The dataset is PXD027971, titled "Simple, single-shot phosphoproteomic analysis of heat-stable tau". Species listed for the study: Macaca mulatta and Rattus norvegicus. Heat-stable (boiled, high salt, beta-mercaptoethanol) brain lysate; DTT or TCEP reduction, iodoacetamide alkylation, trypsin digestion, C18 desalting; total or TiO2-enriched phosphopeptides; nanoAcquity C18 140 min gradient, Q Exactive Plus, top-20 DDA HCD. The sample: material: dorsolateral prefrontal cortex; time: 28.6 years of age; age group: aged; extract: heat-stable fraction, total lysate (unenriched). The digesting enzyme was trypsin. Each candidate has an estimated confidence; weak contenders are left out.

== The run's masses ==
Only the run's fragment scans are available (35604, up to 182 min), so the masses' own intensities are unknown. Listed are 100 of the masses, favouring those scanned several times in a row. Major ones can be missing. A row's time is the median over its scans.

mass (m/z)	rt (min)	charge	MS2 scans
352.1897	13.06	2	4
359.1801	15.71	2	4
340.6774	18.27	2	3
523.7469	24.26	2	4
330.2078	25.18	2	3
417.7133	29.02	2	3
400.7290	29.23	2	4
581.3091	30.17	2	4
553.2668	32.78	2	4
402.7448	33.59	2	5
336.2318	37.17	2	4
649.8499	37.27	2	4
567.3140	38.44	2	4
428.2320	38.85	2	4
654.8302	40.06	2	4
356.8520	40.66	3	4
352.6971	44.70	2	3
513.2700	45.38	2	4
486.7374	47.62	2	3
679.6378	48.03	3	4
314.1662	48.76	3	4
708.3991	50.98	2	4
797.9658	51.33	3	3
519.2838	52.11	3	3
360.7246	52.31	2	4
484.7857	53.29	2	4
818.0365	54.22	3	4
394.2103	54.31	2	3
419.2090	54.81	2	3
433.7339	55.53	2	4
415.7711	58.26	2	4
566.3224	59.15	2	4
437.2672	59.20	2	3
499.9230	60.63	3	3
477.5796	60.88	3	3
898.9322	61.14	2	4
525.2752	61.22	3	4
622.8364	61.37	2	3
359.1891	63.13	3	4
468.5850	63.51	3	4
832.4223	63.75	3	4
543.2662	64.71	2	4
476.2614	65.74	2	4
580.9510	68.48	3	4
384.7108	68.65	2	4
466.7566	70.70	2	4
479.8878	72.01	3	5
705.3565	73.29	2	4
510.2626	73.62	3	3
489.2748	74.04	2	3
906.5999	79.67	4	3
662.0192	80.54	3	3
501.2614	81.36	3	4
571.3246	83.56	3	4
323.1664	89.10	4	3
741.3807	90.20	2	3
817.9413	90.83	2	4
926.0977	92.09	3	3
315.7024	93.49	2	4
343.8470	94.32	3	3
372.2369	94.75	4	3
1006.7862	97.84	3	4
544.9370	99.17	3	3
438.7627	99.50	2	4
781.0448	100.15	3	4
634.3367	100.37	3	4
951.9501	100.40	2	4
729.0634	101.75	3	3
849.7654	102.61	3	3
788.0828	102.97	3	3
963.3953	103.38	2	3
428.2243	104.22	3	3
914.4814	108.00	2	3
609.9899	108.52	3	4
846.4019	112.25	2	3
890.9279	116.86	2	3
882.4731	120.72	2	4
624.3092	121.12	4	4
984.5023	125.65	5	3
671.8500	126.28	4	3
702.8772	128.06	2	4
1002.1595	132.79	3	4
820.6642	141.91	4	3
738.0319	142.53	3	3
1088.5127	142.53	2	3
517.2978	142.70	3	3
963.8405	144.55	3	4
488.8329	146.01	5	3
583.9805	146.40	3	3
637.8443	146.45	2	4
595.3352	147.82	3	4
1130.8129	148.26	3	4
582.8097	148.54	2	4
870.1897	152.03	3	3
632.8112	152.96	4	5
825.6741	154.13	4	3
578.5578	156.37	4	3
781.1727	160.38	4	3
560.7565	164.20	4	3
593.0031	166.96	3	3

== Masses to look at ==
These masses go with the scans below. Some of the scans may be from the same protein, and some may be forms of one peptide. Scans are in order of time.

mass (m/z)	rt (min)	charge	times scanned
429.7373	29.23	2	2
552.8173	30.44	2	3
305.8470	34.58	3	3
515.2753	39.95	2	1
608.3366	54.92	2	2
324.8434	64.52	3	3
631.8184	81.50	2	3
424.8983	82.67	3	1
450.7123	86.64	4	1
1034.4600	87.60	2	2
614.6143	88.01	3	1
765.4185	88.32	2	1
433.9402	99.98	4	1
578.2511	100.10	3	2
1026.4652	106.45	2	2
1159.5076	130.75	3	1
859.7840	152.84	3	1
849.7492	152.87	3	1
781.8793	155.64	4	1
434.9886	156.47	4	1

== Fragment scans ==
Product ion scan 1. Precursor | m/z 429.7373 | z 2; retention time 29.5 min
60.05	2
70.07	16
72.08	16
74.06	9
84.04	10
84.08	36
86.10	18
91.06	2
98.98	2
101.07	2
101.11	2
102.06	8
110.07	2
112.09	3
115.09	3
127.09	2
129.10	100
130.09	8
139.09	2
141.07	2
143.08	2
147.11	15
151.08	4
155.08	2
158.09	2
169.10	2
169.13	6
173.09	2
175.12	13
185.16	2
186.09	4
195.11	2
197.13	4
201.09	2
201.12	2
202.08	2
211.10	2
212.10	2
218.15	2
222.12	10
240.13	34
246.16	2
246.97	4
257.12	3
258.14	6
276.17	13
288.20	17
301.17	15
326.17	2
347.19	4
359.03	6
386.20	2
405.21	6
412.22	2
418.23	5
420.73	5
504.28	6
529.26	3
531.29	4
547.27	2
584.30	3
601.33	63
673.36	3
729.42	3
Putative peptide: EKPVETR
Certainty: 99%
Protein: Tropomodulin 2 (TMOD2, A0A1D5QAZ4)
Ion assignments:
70.07: immonium P
72.08: immonium V
74.06: immonium T
84.04: immonium E-H2O
84.08: immonium K-NH3
101.11: immonium K
102.06: a1
112.09: immonium R-NH3
158.09: y1-NH3
175.12: y1
240.13: b2-H2O
258.14: b2
276.17: y2
301.17: y5++
326.17: internal-PVE
405.21: y3
420.73: parent-H2O++
504.28: y4
584.30: y5-NH3
601.33: y5
729.42: y6

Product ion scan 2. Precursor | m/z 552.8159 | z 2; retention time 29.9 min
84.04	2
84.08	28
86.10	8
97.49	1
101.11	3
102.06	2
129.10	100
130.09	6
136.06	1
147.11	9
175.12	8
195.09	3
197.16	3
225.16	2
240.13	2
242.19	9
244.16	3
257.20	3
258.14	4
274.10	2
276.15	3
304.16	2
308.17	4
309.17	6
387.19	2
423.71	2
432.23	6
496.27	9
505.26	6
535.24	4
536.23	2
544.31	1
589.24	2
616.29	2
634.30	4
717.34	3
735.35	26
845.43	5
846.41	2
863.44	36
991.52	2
Putative peptide: LKKTETQEK
Certainty: 99%
Protein: Thymosin beta-4 (Tmsb4x, P62329, Rattus norvegicus) (or a close relative)
Ion assignments:
84.04: immonium E-H2O
84.08: immonium K-NH3
86.10: immonium L/I
101.11: immonium K
102.06: immonium E
129.10: y1-H2O
130.09: y1-NH3
147.11: y1
225.16: b2-NH3
242.19: b2
257.20: internal-KK
258.14: y2-H2O
276.15: y2
387.19: y3-NH3
423.71: y7-NH3++
432.23: y7++
496.27: y8++
505.26: y4
616.29: y5-H2O
634.30: y5
717.34: y6-H2O
735.35: y6
845.43: y7-H2O
846.41: y7-NH3
863.44: y7

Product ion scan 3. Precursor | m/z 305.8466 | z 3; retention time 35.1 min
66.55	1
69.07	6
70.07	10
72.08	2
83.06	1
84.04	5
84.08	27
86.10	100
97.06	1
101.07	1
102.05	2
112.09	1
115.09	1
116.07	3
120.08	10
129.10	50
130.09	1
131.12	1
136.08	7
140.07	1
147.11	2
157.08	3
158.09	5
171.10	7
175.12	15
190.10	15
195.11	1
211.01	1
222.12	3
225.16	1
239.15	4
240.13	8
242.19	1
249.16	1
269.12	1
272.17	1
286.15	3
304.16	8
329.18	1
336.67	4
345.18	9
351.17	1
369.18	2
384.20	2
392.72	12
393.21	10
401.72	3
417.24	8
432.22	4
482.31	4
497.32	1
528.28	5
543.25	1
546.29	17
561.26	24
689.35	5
Putative peptide: ILKEQER
Certainty: 99%
Protein: Stress-induced-phosphoprotein 1 (STIP1, H9Z4N7)
Ion assignments:
84.04: immonium E-H2O
84.08: immonium K-NH3
86.10: immonium L/I
101.07: immonium Q
102.05: immonium E
112.09: immonium R-NH3
158.09: y1-NH3
175.12: y1
242.19: internal-LK
286.15: y2-H2O
304.16: y2
336.67: y5-NH3++
345.18: y5++
392.72: y6-H2O++
393.21: y6-NH3++
401.72: y6++
432.22: y3
543.25: y4-H2O
561.26: y4
689.35: y5

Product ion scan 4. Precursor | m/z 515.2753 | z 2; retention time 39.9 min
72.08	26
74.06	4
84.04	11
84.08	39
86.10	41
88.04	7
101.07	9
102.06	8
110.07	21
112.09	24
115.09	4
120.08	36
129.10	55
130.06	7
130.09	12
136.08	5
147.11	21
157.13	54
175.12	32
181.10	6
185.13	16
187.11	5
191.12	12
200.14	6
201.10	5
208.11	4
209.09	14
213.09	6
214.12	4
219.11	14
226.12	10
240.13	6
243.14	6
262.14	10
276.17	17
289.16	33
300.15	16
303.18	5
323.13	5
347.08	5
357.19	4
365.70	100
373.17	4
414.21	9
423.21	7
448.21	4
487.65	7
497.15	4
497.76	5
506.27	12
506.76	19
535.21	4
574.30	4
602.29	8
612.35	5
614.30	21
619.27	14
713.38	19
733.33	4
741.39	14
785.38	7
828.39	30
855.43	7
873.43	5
Putative peptide: AIDVGRENR
Certainty: 99%
Protein: Stress-induced-phosphoprotein 1 (STIP1, H9Z4N7)
Ion assignments:
72.08: immonium V
84.04: immonium E-H2O
86.10: immonium L/I
88.04: immonium D
102.06: immonium E
112.09: immonium R-NH3
157.13: a2
175.12: y1
185.13: b2
289.16: y2
300.15: b3
357.19: y6-NH3++
365.70: y6++
414.21: y7-H2O++
423.21: y7++
506.27: parent-H2O++
506.76: parent-NH3++
612.35: b6
614.30: y5-NH3
741.39: b7
828.39: y7-NH3
855.43: b8

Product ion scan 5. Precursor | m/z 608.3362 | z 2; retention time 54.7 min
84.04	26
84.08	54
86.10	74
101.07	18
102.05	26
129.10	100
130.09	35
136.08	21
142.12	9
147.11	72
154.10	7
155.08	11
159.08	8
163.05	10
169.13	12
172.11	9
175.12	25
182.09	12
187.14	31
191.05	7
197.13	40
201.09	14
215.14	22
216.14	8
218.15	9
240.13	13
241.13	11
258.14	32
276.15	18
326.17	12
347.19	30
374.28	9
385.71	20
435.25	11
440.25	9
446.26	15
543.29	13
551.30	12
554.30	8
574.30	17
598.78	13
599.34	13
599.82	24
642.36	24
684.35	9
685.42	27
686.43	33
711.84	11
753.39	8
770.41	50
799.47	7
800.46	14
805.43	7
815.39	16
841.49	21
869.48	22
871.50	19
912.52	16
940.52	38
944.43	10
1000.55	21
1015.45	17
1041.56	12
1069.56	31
Putative peptide: TREGVVQVAEK
Certainty: 99%
Protein: a variant or close relative of Beta-synuclein (EGK_17180, A0A8J8Y699)
Ion assignments:
84.04: immonium E-H2O
84.08: immonium K-NH3
101.07: immonium Q
102.05: immonium E
129.10: y1-H2O
130.09: y1-NH3
147.11: y1
241.13: b2-NH3
258.14: y2-H2O
276.15: y2
347.19: y3
385.71: b7++
435.25: b8++
446.26: y4
543.29: b5
599.34: parent-H2O++
599.82: parent-NH3++
642.36: b6
753.39: b7-NH3
770.41: b7
869.48: b8
912.52: a9
940.52: b9
1041.56: a10
1069.56: b10

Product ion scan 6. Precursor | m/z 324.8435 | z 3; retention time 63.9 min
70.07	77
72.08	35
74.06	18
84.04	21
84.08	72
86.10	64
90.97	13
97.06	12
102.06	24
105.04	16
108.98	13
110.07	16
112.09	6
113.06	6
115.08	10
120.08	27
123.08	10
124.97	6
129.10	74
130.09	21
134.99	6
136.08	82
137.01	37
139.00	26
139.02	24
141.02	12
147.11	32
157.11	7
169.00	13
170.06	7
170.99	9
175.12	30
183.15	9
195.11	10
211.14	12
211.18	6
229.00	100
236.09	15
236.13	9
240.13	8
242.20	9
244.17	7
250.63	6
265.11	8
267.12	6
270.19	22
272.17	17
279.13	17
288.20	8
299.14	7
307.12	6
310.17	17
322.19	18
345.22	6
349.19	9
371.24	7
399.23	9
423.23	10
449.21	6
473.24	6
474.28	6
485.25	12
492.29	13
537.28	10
Putative peptide: RLETYYK
Certainty: 95%
Protein: Adenylate kinase 1 (AK1, A0A5F8A3Q5)
Ion assignments:
74.06: y1++
84.04: immonium E-H2O
84.08: immonium K-NH3
86.10: immonium L/I
102.06: immonium E
112.09: immonium R-NH3
129.10: y1-H2O
130.09: y1-NH3
136.08: immonium Y
147.11: y1
242.20: a2
270.19: b2
279.13: y4-NH3++
310.17: y2
371.24: a3
399.23: b3
473.24: y3

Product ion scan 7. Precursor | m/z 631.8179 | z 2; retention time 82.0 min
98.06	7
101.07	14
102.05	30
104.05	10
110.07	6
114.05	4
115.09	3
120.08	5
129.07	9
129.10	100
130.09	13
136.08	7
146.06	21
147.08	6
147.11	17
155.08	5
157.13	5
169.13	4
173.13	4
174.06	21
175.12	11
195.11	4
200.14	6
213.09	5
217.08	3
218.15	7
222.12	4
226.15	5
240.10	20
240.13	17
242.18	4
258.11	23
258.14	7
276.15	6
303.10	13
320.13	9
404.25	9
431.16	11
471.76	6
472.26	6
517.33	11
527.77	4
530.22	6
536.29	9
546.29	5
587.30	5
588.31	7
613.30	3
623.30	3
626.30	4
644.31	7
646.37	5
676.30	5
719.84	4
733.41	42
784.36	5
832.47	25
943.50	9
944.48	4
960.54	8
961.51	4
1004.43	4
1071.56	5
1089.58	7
Putative peptide: [+42.0106]-MEQVSELKEK
Certainty: 99%
Protein: Stress-induced-phosphoprotein 1 (STIP1, H9Z4N7)
Ion assignments:
101.07: immonium Q
102.05: immonium E
104.05: immonium M
129.10: y1-H2O
130.09: y1-NH3
146.06: a1
147.11: y1
174.06: b1
217.08: internal-SE
240.10: internal-EQ-H2O
242.18: internal-LK
258.11: internal-EQ
258.14: y2-H2O
276.15: y2
303.10: b2
404.25: y3
431.16: b3
471.76: y8-H2O++
472.26: y8-H2O++ isotope
517.33: y4
530.22: b4
536.29: y9-H2O++
623.30: parent-NH3++
646.37: y5
733.41: y6
832.47: y7
943.50: y8-NH3
960.54: y8
1071.56: y9-H2O
1089.58: y9

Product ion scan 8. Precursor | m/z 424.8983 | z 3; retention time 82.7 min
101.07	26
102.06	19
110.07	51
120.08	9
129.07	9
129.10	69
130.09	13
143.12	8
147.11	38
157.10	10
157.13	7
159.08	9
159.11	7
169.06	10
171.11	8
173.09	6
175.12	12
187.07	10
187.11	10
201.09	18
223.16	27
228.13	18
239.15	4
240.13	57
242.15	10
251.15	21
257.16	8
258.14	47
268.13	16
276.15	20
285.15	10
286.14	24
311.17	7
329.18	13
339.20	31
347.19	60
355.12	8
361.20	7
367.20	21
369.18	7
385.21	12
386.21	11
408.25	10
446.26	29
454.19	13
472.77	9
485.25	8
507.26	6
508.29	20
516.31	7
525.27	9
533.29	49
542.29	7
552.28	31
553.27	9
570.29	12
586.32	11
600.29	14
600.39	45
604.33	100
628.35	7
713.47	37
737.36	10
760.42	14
Putative peptide: EGVVQGVASVAEK
Certainty: 99%
Protein: Beta-synuclein (EGK_17180, A0A8J8Y699)
Ion assignments:
101.07: immonium Q
102.06: a1
129.10: y1-H2O
130.09: y1-NH3
143.12: internal-VA-CO
147.11: y1
157.10: internal-GV
159.08: a2
159.11: internal-SV-CO
169.06: b2-H2O
171.11: internal-VA
173.09: internal-AE-CO
187.07: b2
187.11: internal-SV
201.09: internal-AE
228.13: internal-VQ
258.14: a3
268.13: b3-H2O
276.15: y2
285.15: internal-VQG
286.14: b3
329.18: y3-H2O
347.19: y3
367.20: b4-H2O
446.26: y4
533.29: y5
542.29: a6
552.28: b6-H2O
570.29: b6
586.32: y6-H2O
604.33: y6
760.42: y8

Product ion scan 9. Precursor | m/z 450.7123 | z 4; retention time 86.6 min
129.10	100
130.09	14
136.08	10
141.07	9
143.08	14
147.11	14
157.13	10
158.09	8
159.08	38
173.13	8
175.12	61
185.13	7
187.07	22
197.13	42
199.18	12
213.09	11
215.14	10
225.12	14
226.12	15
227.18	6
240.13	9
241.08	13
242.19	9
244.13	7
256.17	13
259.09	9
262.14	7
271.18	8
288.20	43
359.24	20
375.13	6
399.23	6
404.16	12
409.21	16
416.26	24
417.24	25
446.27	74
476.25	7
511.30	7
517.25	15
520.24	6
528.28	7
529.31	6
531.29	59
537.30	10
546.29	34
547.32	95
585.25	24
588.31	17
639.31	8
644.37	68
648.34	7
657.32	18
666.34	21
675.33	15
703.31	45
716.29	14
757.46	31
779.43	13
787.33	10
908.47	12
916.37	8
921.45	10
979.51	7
Putative peptide: MSDKPDM[+15.9949]AEIEKFDK
Certainty: 80%
Other contenders: M[+15.9949]SDKPDMAEIEKFDK (prob. 10%)
The fragments leave the site open.
Protein: Thymosin beta-4 (Tmsb4x, P62329, Rattus norvegicus)
Ion assignments (top candidate):
129.10: y1-H2O
130.09: y1-NH3
147.11: y1
244.13: y2-H2O
262.14: y2
409.21: y3
537.30: y4
648.34: y5-H2O
666.34: y5
779.43: y6
908.47: y7
979.51: y8

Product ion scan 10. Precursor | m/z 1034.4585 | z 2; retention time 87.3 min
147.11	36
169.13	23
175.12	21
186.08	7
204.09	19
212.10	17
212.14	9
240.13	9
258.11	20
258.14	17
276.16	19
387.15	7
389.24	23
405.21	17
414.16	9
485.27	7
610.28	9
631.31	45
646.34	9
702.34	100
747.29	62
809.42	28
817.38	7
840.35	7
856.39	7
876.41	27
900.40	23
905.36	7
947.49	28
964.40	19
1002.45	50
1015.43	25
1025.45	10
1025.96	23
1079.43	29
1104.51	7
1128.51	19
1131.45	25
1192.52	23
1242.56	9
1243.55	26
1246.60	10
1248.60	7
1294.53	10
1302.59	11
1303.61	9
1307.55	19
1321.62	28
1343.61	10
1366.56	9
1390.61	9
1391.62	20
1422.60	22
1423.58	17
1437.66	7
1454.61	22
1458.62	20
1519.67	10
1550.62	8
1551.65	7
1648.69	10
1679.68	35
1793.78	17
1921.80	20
Putative peptide: KVQEEFDIDM[+15.9949]DAPETER
Certainty: 99%
Protein: Calmodulin regulator protein PCP4 (Pcp4, P63055, Rattus norvegicus)
Ion assignments:
175.12: y1
387.15: internal-QEE
405.21: y3
485.27: b4
631.31: y5
702.34: y6
817.38: y7
876.41: b7
900.40: y8-CH4SO
964.40: y8
1015.43: y9-CH4SO
1025.45: parent-H2O++
1025.96: parent-NH3++
1079.43: y9
1104.51: b9
1192.52: y10
1243.55: y11-CH4SO
1302.59: b11-CH4SO
1307.55: y11
1366.56: b11
1390.61: y12-CH4SO
1454.61: y12
1648.69: y14-CH4SO
1921.80: y16-H2O

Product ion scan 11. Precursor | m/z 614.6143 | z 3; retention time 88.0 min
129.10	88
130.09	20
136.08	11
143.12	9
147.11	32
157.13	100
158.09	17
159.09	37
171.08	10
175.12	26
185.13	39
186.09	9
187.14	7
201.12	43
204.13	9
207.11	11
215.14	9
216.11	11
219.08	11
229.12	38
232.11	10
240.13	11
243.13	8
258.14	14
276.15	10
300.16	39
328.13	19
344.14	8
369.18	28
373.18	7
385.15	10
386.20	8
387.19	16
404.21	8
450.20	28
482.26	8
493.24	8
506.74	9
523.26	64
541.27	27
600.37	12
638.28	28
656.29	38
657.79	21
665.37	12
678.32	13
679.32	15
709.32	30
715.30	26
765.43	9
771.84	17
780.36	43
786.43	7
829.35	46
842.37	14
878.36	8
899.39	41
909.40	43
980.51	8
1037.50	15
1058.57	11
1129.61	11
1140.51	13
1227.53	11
Putative peptide: ALDLDSSCKEAADGYQR
Certainty: 99%
Protein: Stress-induced-phosphoprotein 1 (STIP1, H9Z4N7)
Ion assignments:
136.08: immonium Y
157.13: a2
158.09: y1-NH3
175.12: y1
185.13: b2
201.12: internal-LD-CO
229.12: internal-LD
232.11: internal-CK
240.13: internal-KE-H2O
258.14: internal-KE
300.16: b3
344.14: internal-DLD
523.26: y4
638.28: y5
657.79: y12++
709.32: y6
715.30: y13++
771.84: y14++
780.36: y7
829.35: y15++
909.40: y8
1037.50: y9
1140.51: y10
1227.53: y11

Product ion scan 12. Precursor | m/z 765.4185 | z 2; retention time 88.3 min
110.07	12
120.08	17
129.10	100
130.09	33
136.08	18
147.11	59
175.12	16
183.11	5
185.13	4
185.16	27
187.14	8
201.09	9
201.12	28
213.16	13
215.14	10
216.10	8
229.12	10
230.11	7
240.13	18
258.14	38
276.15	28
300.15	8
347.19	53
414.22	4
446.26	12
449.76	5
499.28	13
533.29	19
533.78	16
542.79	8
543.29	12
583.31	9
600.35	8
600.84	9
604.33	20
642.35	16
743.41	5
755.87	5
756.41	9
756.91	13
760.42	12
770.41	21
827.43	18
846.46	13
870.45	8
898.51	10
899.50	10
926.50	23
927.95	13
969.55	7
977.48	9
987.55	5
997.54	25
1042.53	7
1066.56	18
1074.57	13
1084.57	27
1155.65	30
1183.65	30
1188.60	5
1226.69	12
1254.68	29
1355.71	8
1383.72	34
Relative to scan 8, this peptide measures about 257.15 Da heavier. The peaks in common include scan 8's y1, y2, y3, y4, y5, y6 and y8. Shifted by that mass: that scan's b3 to 543.29 (b5 here), b6 to 827.43 (b8 here).
Putative peptide: TREGVVQGVASVAEK
Certainty: 99%
Protein: Beta-synuclein (EGK_17180, A0A8J8Y699)
Ion assignments:
129.10: y1-H2O
130.09: y1-NH3
147.11: y1
201.09: internal-AE
258.14: y2-H2O
276.15: y2
300.15: internal-VAE
347.19: y3
414.22: b8++
446.26: y4
499.28: b10++
533.29: y5
533.78: b11-H2O++
542.79: b11++
543.29: b5
583.31: b12-H2O++
604.33: y6
642.35: b6
756.41: parent-H2O++
756.91: parent-NH3++
760.42: y8
770.41: b7
827.43: b8
898.51: a9
926.50: b9
969.55: y10-H2O
987.55: y10
997.54: b10
1066.56: b11-H2O
1084.57: b11
1155.65: a12
1183.65: b12
1226.69: a13
1254.68: b13
1383.72: b14

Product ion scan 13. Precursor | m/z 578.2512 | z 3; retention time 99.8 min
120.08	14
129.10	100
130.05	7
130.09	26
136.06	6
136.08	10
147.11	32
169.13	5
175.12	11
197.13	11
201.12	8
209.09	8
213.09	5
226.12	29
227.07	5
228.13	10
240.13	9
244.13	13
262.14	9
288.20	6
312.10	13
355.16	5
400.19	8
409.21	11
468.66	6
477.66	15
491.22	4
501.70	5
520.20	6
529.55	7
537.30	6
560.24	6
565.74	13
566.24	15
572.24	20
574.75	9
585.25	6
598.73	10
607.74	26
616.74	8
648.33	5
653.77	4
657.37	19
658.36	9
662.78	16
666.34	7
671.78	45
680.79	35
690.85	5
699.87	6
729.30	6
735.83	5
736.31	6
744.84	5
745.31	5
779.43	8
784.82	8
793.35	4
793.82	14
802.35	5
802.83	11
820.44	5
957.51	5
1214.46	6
Putative peptide: S[+79.9663]DKPDMAEIEKFDK
Certainty: 90%
Protein: Thymosin beta-4 (Tmsb4x, P62329, Rattus norvegicus)
Ion assignments:
120.08: immonium F
129.10: y1-H2O
130.09: y1-NH3
147.11: y1
244.13: y2-H2O
262.14: y2
312.10: b5++
409.21: y3
468.66: b8-H2O++
477.66: b8++
537.30: y4
572.24: parent-H2O+++
598.73: b10++
648.33: y5-H2O
653.77: b11-H2O++
662.78: b11++
666.34: y5
736.31: b12++
744.84: b13-H3PO4++
779.43: y6
784.82: b13-H2O++
793.82: b13++

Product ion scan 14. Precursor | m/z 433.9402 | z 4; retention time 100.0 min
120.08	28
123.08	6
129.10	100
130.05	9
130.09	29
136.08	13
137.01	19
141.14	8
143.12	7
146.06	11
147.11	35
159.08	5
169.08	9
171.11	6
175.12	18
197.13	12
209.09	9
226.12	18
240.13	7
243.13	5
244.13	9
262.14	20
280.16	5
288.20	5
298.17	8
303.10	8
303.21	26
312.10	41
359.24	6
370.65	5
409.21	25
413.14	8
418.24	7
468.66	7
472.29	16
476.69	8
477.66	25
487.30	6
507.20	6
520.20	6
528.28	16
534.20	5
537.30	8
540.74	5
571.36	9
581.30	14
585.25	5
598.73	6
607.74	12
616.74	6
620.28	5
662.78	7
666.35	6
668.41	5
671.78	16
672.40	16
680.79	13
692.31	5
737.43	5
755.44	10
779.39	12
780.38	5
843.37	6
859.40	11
Same neutral mass as scan 13, at another charge and at about the same time. Recurring here: scan 13's b8++, b10++, b11++, y1, y2, y3, y4 and y5.
Putative peptide: S[+79.9663]DKPDMAEIEKFDK
Certainty: 90%
Protein: Thymosin beta-4 (Tmsb4x, P62329, Rattus norvegicus)
Ion assignments:
120.08: immonium F
129.10: y1-H2O
130.09: y1-NH3
147.11: y1
244.13: y2-H2O
262.14: y2
303.10: b5-H2O++
312.10: b5++
409.21: y3
413.14: b7++
468.66: b8-H2O++
477.66: b8++
534.20: b9++
537.30: y4
598.73: b10++
662.78: b11++
666.35: y5

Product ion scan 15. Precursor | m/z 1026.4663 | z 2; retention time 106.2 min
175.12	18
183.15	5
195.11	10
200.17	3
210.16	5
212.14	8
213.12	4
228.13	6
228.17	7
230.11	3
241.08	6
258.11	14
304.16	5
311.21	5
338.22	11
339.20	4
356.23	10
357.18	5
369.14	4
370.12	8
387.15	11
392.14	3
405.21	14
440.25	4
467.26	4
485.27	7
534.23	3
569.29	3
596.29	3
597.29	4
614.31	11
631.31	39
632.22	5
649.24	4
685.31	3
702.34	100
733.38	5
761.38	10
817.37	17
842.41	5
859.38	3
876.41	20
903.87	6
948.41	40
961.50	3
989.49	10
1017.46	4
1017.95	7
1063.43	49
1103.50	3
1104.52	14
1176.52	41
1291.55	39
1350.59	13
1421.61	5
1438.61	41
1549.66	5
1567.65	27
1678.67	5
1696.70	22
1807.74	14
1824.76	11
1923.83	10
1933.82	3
Against scan 10, this peptide measures about 15.98 Da lighter. The peaks in common include that scan's b4, b7, b9, y1, y3, y5, y6 and y7. Shifted by that mass: that scan's b11 to 1350.59, y8 to 948.41, y9 to 1063.43, y10 to 1176.52, y11 to 1291.55.
Putative peptide: KVQEEFDIDMDAPETER
Certainty: 99%
Protein: Calmodulin regulator protein PCP4 (Pcp4, P63055, Rattus norvegicus)
Ion assignments:
175.12: y1
200.17: a2
210.16: b2-H2O
228.13: internal-VQ
228.17: b2
230.11: internal-QE-CO
258.11: internal-QE
304.16: y2
338.22: b3-H2O
339.20: b3-NH3
356.23: b3
357.18: internal-VQE
369.14: internal-QEE-H2O
387.15: internal-QEE
392.14: internal-EFD
405.21: y3
467.26: b4-H2O
485.27: b4
597.29: b5-NH3
614.31: b5
631.31: y5
685.31: y6-NH3
702.34: y6
733.38: a6
761.38: b6
817.37: y7
859.38: b7-NH3
876.41: b7
903.87: y15-H2O++
948.41: y8
961.50: a8
989.49: b8
1017.46: parent-H2O++
1017.95: parent-NH3++
1063.43: y9
1104.52: b9
1176.52: y10
1291.55: y11
1350.59: b11
1438.61: y12
1549.66: y13-H2O
1567.65: y13
1678.67: y14-H2O
1696.70: y14
1807.74: y15-NH3
1824.76: y15
1923.83: y16

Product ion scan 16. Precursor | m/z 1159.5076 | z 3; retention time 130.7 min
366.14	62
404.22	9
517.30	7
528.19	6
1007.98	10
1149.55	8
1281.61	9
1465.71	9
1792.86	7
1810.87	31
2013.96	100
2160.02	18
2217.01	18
Putative peptide: none found

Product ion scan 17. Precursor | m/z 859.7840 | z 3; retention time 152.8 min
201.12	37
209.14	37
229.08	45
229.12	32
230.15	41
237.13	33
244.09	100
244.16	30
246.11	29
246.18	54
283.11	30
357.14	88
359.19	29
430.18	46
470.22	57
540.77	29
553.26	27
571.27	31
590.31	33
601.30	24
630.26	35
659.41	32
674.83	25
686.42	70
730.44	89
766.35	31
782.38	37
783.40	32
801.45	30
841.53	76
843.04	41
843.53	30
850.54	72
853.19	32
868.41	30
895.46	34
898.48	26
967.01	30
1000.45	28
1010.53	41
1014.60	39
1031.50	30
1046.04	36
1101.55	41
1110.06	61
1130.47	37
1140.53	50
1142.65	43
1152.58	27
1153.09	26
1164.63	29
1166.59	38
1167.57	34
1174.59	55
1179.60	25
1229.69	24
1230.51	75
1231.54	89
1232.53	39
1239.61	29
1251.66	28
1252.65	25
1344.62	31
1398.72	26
Putative peptide: none found

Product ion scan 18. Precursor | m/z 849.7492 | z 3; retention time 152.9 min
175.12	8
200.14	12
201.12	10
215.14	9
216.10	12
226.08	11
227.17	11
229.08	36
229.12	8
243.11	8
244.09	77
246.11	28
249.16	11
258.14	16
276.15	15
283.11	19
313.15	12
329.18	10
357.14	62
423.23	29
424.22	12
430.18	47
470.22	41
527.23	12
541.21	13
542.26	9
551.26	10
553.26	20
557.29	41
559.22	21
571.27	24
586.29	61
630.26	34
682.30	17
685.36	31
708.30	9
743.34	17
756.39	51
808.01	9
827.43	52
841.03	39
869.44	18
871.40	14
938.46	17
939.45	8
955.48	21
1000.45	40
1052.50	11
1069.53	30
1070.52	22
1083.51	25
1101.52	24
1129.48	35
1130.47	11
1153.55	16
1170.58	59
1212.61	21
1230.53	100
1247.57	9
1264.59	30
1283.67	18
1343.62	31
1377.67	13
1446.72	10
Putative peptide: AKELDPTNMTYITNQAAVYFEK
Certainty: 99%
Protein: Stress-induced-phosphoprotein 1 (STIP1, H9Z4N7)
Ion assignments:
200.14: b2
201.12: internal-LD-CO
215.14: internal-IT
216.10: internal-TN
229.12: internal-LD
243.11: internal-NQ
258.14: y2-H2O
276.15: y2
313.15: internal-PTN
329.18: b3
423.23: y3
542.26: b10-H2O++
551.26: b10++
557.29: b5
586.29: y4
685.36: y5
708.30: internal-PTNMTY
756.39: y6
827.43: y7
869.44: b8
938.46: y8-NH3
955.48: y8
1052.50: y9-NH3
1069.53: y9
1083.51: b10-H2O
1101.52: b10
1153.55: y10-NH3
1170.58: y10
1247.57: b11-NH3
1264.59: b11
1283.67: y11
1377.67: b12
1446.72: y12

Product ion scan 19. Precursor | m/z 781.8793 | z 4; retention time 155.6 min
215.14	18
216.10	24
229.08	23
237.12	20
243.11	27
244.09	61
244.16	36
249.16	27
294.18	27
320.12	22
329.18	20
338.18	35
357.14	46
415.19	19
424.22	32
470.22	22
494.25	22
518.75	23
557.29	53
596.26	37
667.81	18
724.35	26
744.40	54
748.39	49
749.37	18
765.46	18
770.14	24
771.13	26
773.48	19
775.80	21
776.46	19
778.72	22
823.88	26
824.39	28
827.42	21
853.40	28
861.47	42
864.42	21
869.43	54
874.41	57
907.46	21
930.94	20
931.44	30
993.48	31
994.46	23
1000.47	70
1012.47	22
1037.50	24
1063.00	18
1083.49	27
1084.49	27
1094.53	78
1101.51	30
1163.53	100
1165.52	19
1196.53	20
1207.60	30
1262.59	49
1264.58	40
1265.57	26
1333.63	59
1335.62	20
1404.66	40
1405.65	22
Compared with scan 18, the neutral mass is about 577.26 Da heavier. Recurring here: scan 18's b3, b5, b8, b10 and b11. Shifted by that mass: that scan's y2 to 853.40 (y7 here), y4 to 1163.53 (y9 here), y5 to 1262.59 (y10 here), y6 to 1333.63 (y11 here), y7 to 1404.66 (y12 here).
Putative peptide: AKELDPTNMTYITNQAAVYFEKGDYNK
Certainty: 99%
Protein: Stress-induced-phosphoprotein 1 (STIP1, H9Z4N7)
Ion assignments:
215.14: internal-IT
216.10: internal-TN
243.11: internal-NQ
329.18: b3
415.19: internal-TNQA
424.22: y3
557.29: b5
596.26: y5
724.35: y6
823.88: y14++
824.39: y21+++
853.40: y7
869.43: b8
874.41: y15++
930.94: y16++
931.44: y16++ isotope
993.48: b26+++
1000.47: b9
1012.47: y17++
1063.00: y18++
1083.49: b10-H2O
1084.49: b10-NH3
1101.51: b10
1163.53: y9
1262.59: y10
1264.58: b11
1333.63: y11
1404.66: y12

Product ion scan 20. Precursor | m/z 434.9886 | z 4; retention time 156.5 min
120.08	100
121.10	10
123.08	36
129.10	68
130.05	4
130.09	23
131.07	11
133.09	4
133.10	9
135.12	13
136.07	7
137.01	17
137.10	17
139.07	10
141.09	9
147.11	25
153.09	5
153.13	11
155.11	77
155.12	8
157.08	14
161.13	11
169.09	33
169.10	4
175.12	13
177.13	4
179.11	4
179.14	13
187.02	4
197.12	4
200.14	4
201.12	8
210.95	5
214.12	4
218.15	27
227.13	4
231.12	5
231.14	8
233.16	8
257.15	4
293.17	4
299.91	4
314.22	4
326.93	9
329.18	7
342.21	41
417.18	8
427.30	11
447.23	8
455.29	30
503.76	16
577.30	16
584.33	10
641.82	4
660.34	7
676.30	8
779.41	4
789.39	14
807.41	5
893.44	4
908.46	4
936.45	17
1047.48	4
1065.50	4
Putative peptide: KAAALEFLNRFEEAK
Certainty: 99%
Protein: Stress-induced-phosphoprotein 1 (STIP1, H9Z4N7)
Ion assignments:
120.08: immonium F
129.10: y1-H2O
130.09: y1-NH3
147.11: y1
200.14: b2
201.12: y2-NH3
214.12: internal-AAA
218.15: y2
314.22: a4
329.18: y3-H2O
342.21: b4
427.30: a5
447.23: y7++
455.29: b5
503.76: y8++
577.30: y9++
584.33: b6
641.82: y10++
893.44: y7

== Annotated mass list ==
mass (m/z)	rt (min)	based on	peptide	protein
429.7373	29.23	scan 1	EKPVETR	TMOD2
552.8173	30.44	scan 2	LKKTETQEK	Tmsb4x (or a close relative)
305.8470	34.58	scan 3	ILKEQER	STIP1
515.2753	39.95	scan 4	AIDVGRENR	STIP1
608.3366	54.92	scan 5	TREGVVQVAEK	a variant or close relative of Beta-synuclein (A0A8J8Y699)
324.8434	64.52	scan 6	RLETYYK	AK1
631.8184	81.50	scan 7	[+42.0106]-MEQVSELKEK	STIP1
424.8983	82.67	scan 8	EGVVQGVASVAEK	Beta-synuclein (A0A8J8Y699)
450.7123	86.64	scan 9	MSDKPDM[+15.9949]AEIEKFDK (site uncertain)	Tmsb4x
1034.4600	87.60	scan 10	KVQEEFDIDM[+15.9949]DAPETER	Pcp4
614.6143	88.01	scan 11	ALDLDSSCKEAADGYQR	STIP1
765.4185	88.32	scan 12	TREGVVQGVASVAEK	Beta-synuclein (A0A8J8Y699)
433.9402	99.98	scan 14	S[+79.9663]DKPDMAEIEKFDK	Tmsb4x
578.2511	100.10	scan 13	S[+79.9663]DKPDMAEIEKFDK	Tmsb4x
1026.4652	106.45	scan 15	KVQEEFDIDMDAPETER	Pcp4
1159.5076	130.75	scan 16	not assigned	-
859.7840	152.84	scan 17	not assigned	-
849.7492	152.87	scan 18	AKELDPTNMTYITNQAAVYFEK	STIP1
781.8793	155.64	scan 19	AKELDPTNMTYITNQAAVYFEKGDYNK	STIP1
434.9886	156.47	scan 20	KAAALEFLNRFEEAK	STIP1

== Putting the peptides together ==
- Scans 2, 9, 13 and 14: 3 peptides of Thymosin beta-4 (Tmsb4x, P62329, Rattus norvegicus). These scans cover residues 1-15 and 18-26 of its 44 residues. 1 of the peptides could also come from a close relative.
- Scans 3, 4, 7, 11, 18, 19 and 20: 7 peptides of Stress-induced-phosphoprotein 1 (STIP1, H9Z4N7). These scans cover residues 1-10, 78-92, 251-277, 285-293, 345-351 and 454-470 of its 543 residues.
- Scans 5, 8 and 12: 3 peptides of Beta-synuclein (EGK_17180, A0A8J8Y699) or of its close relatives.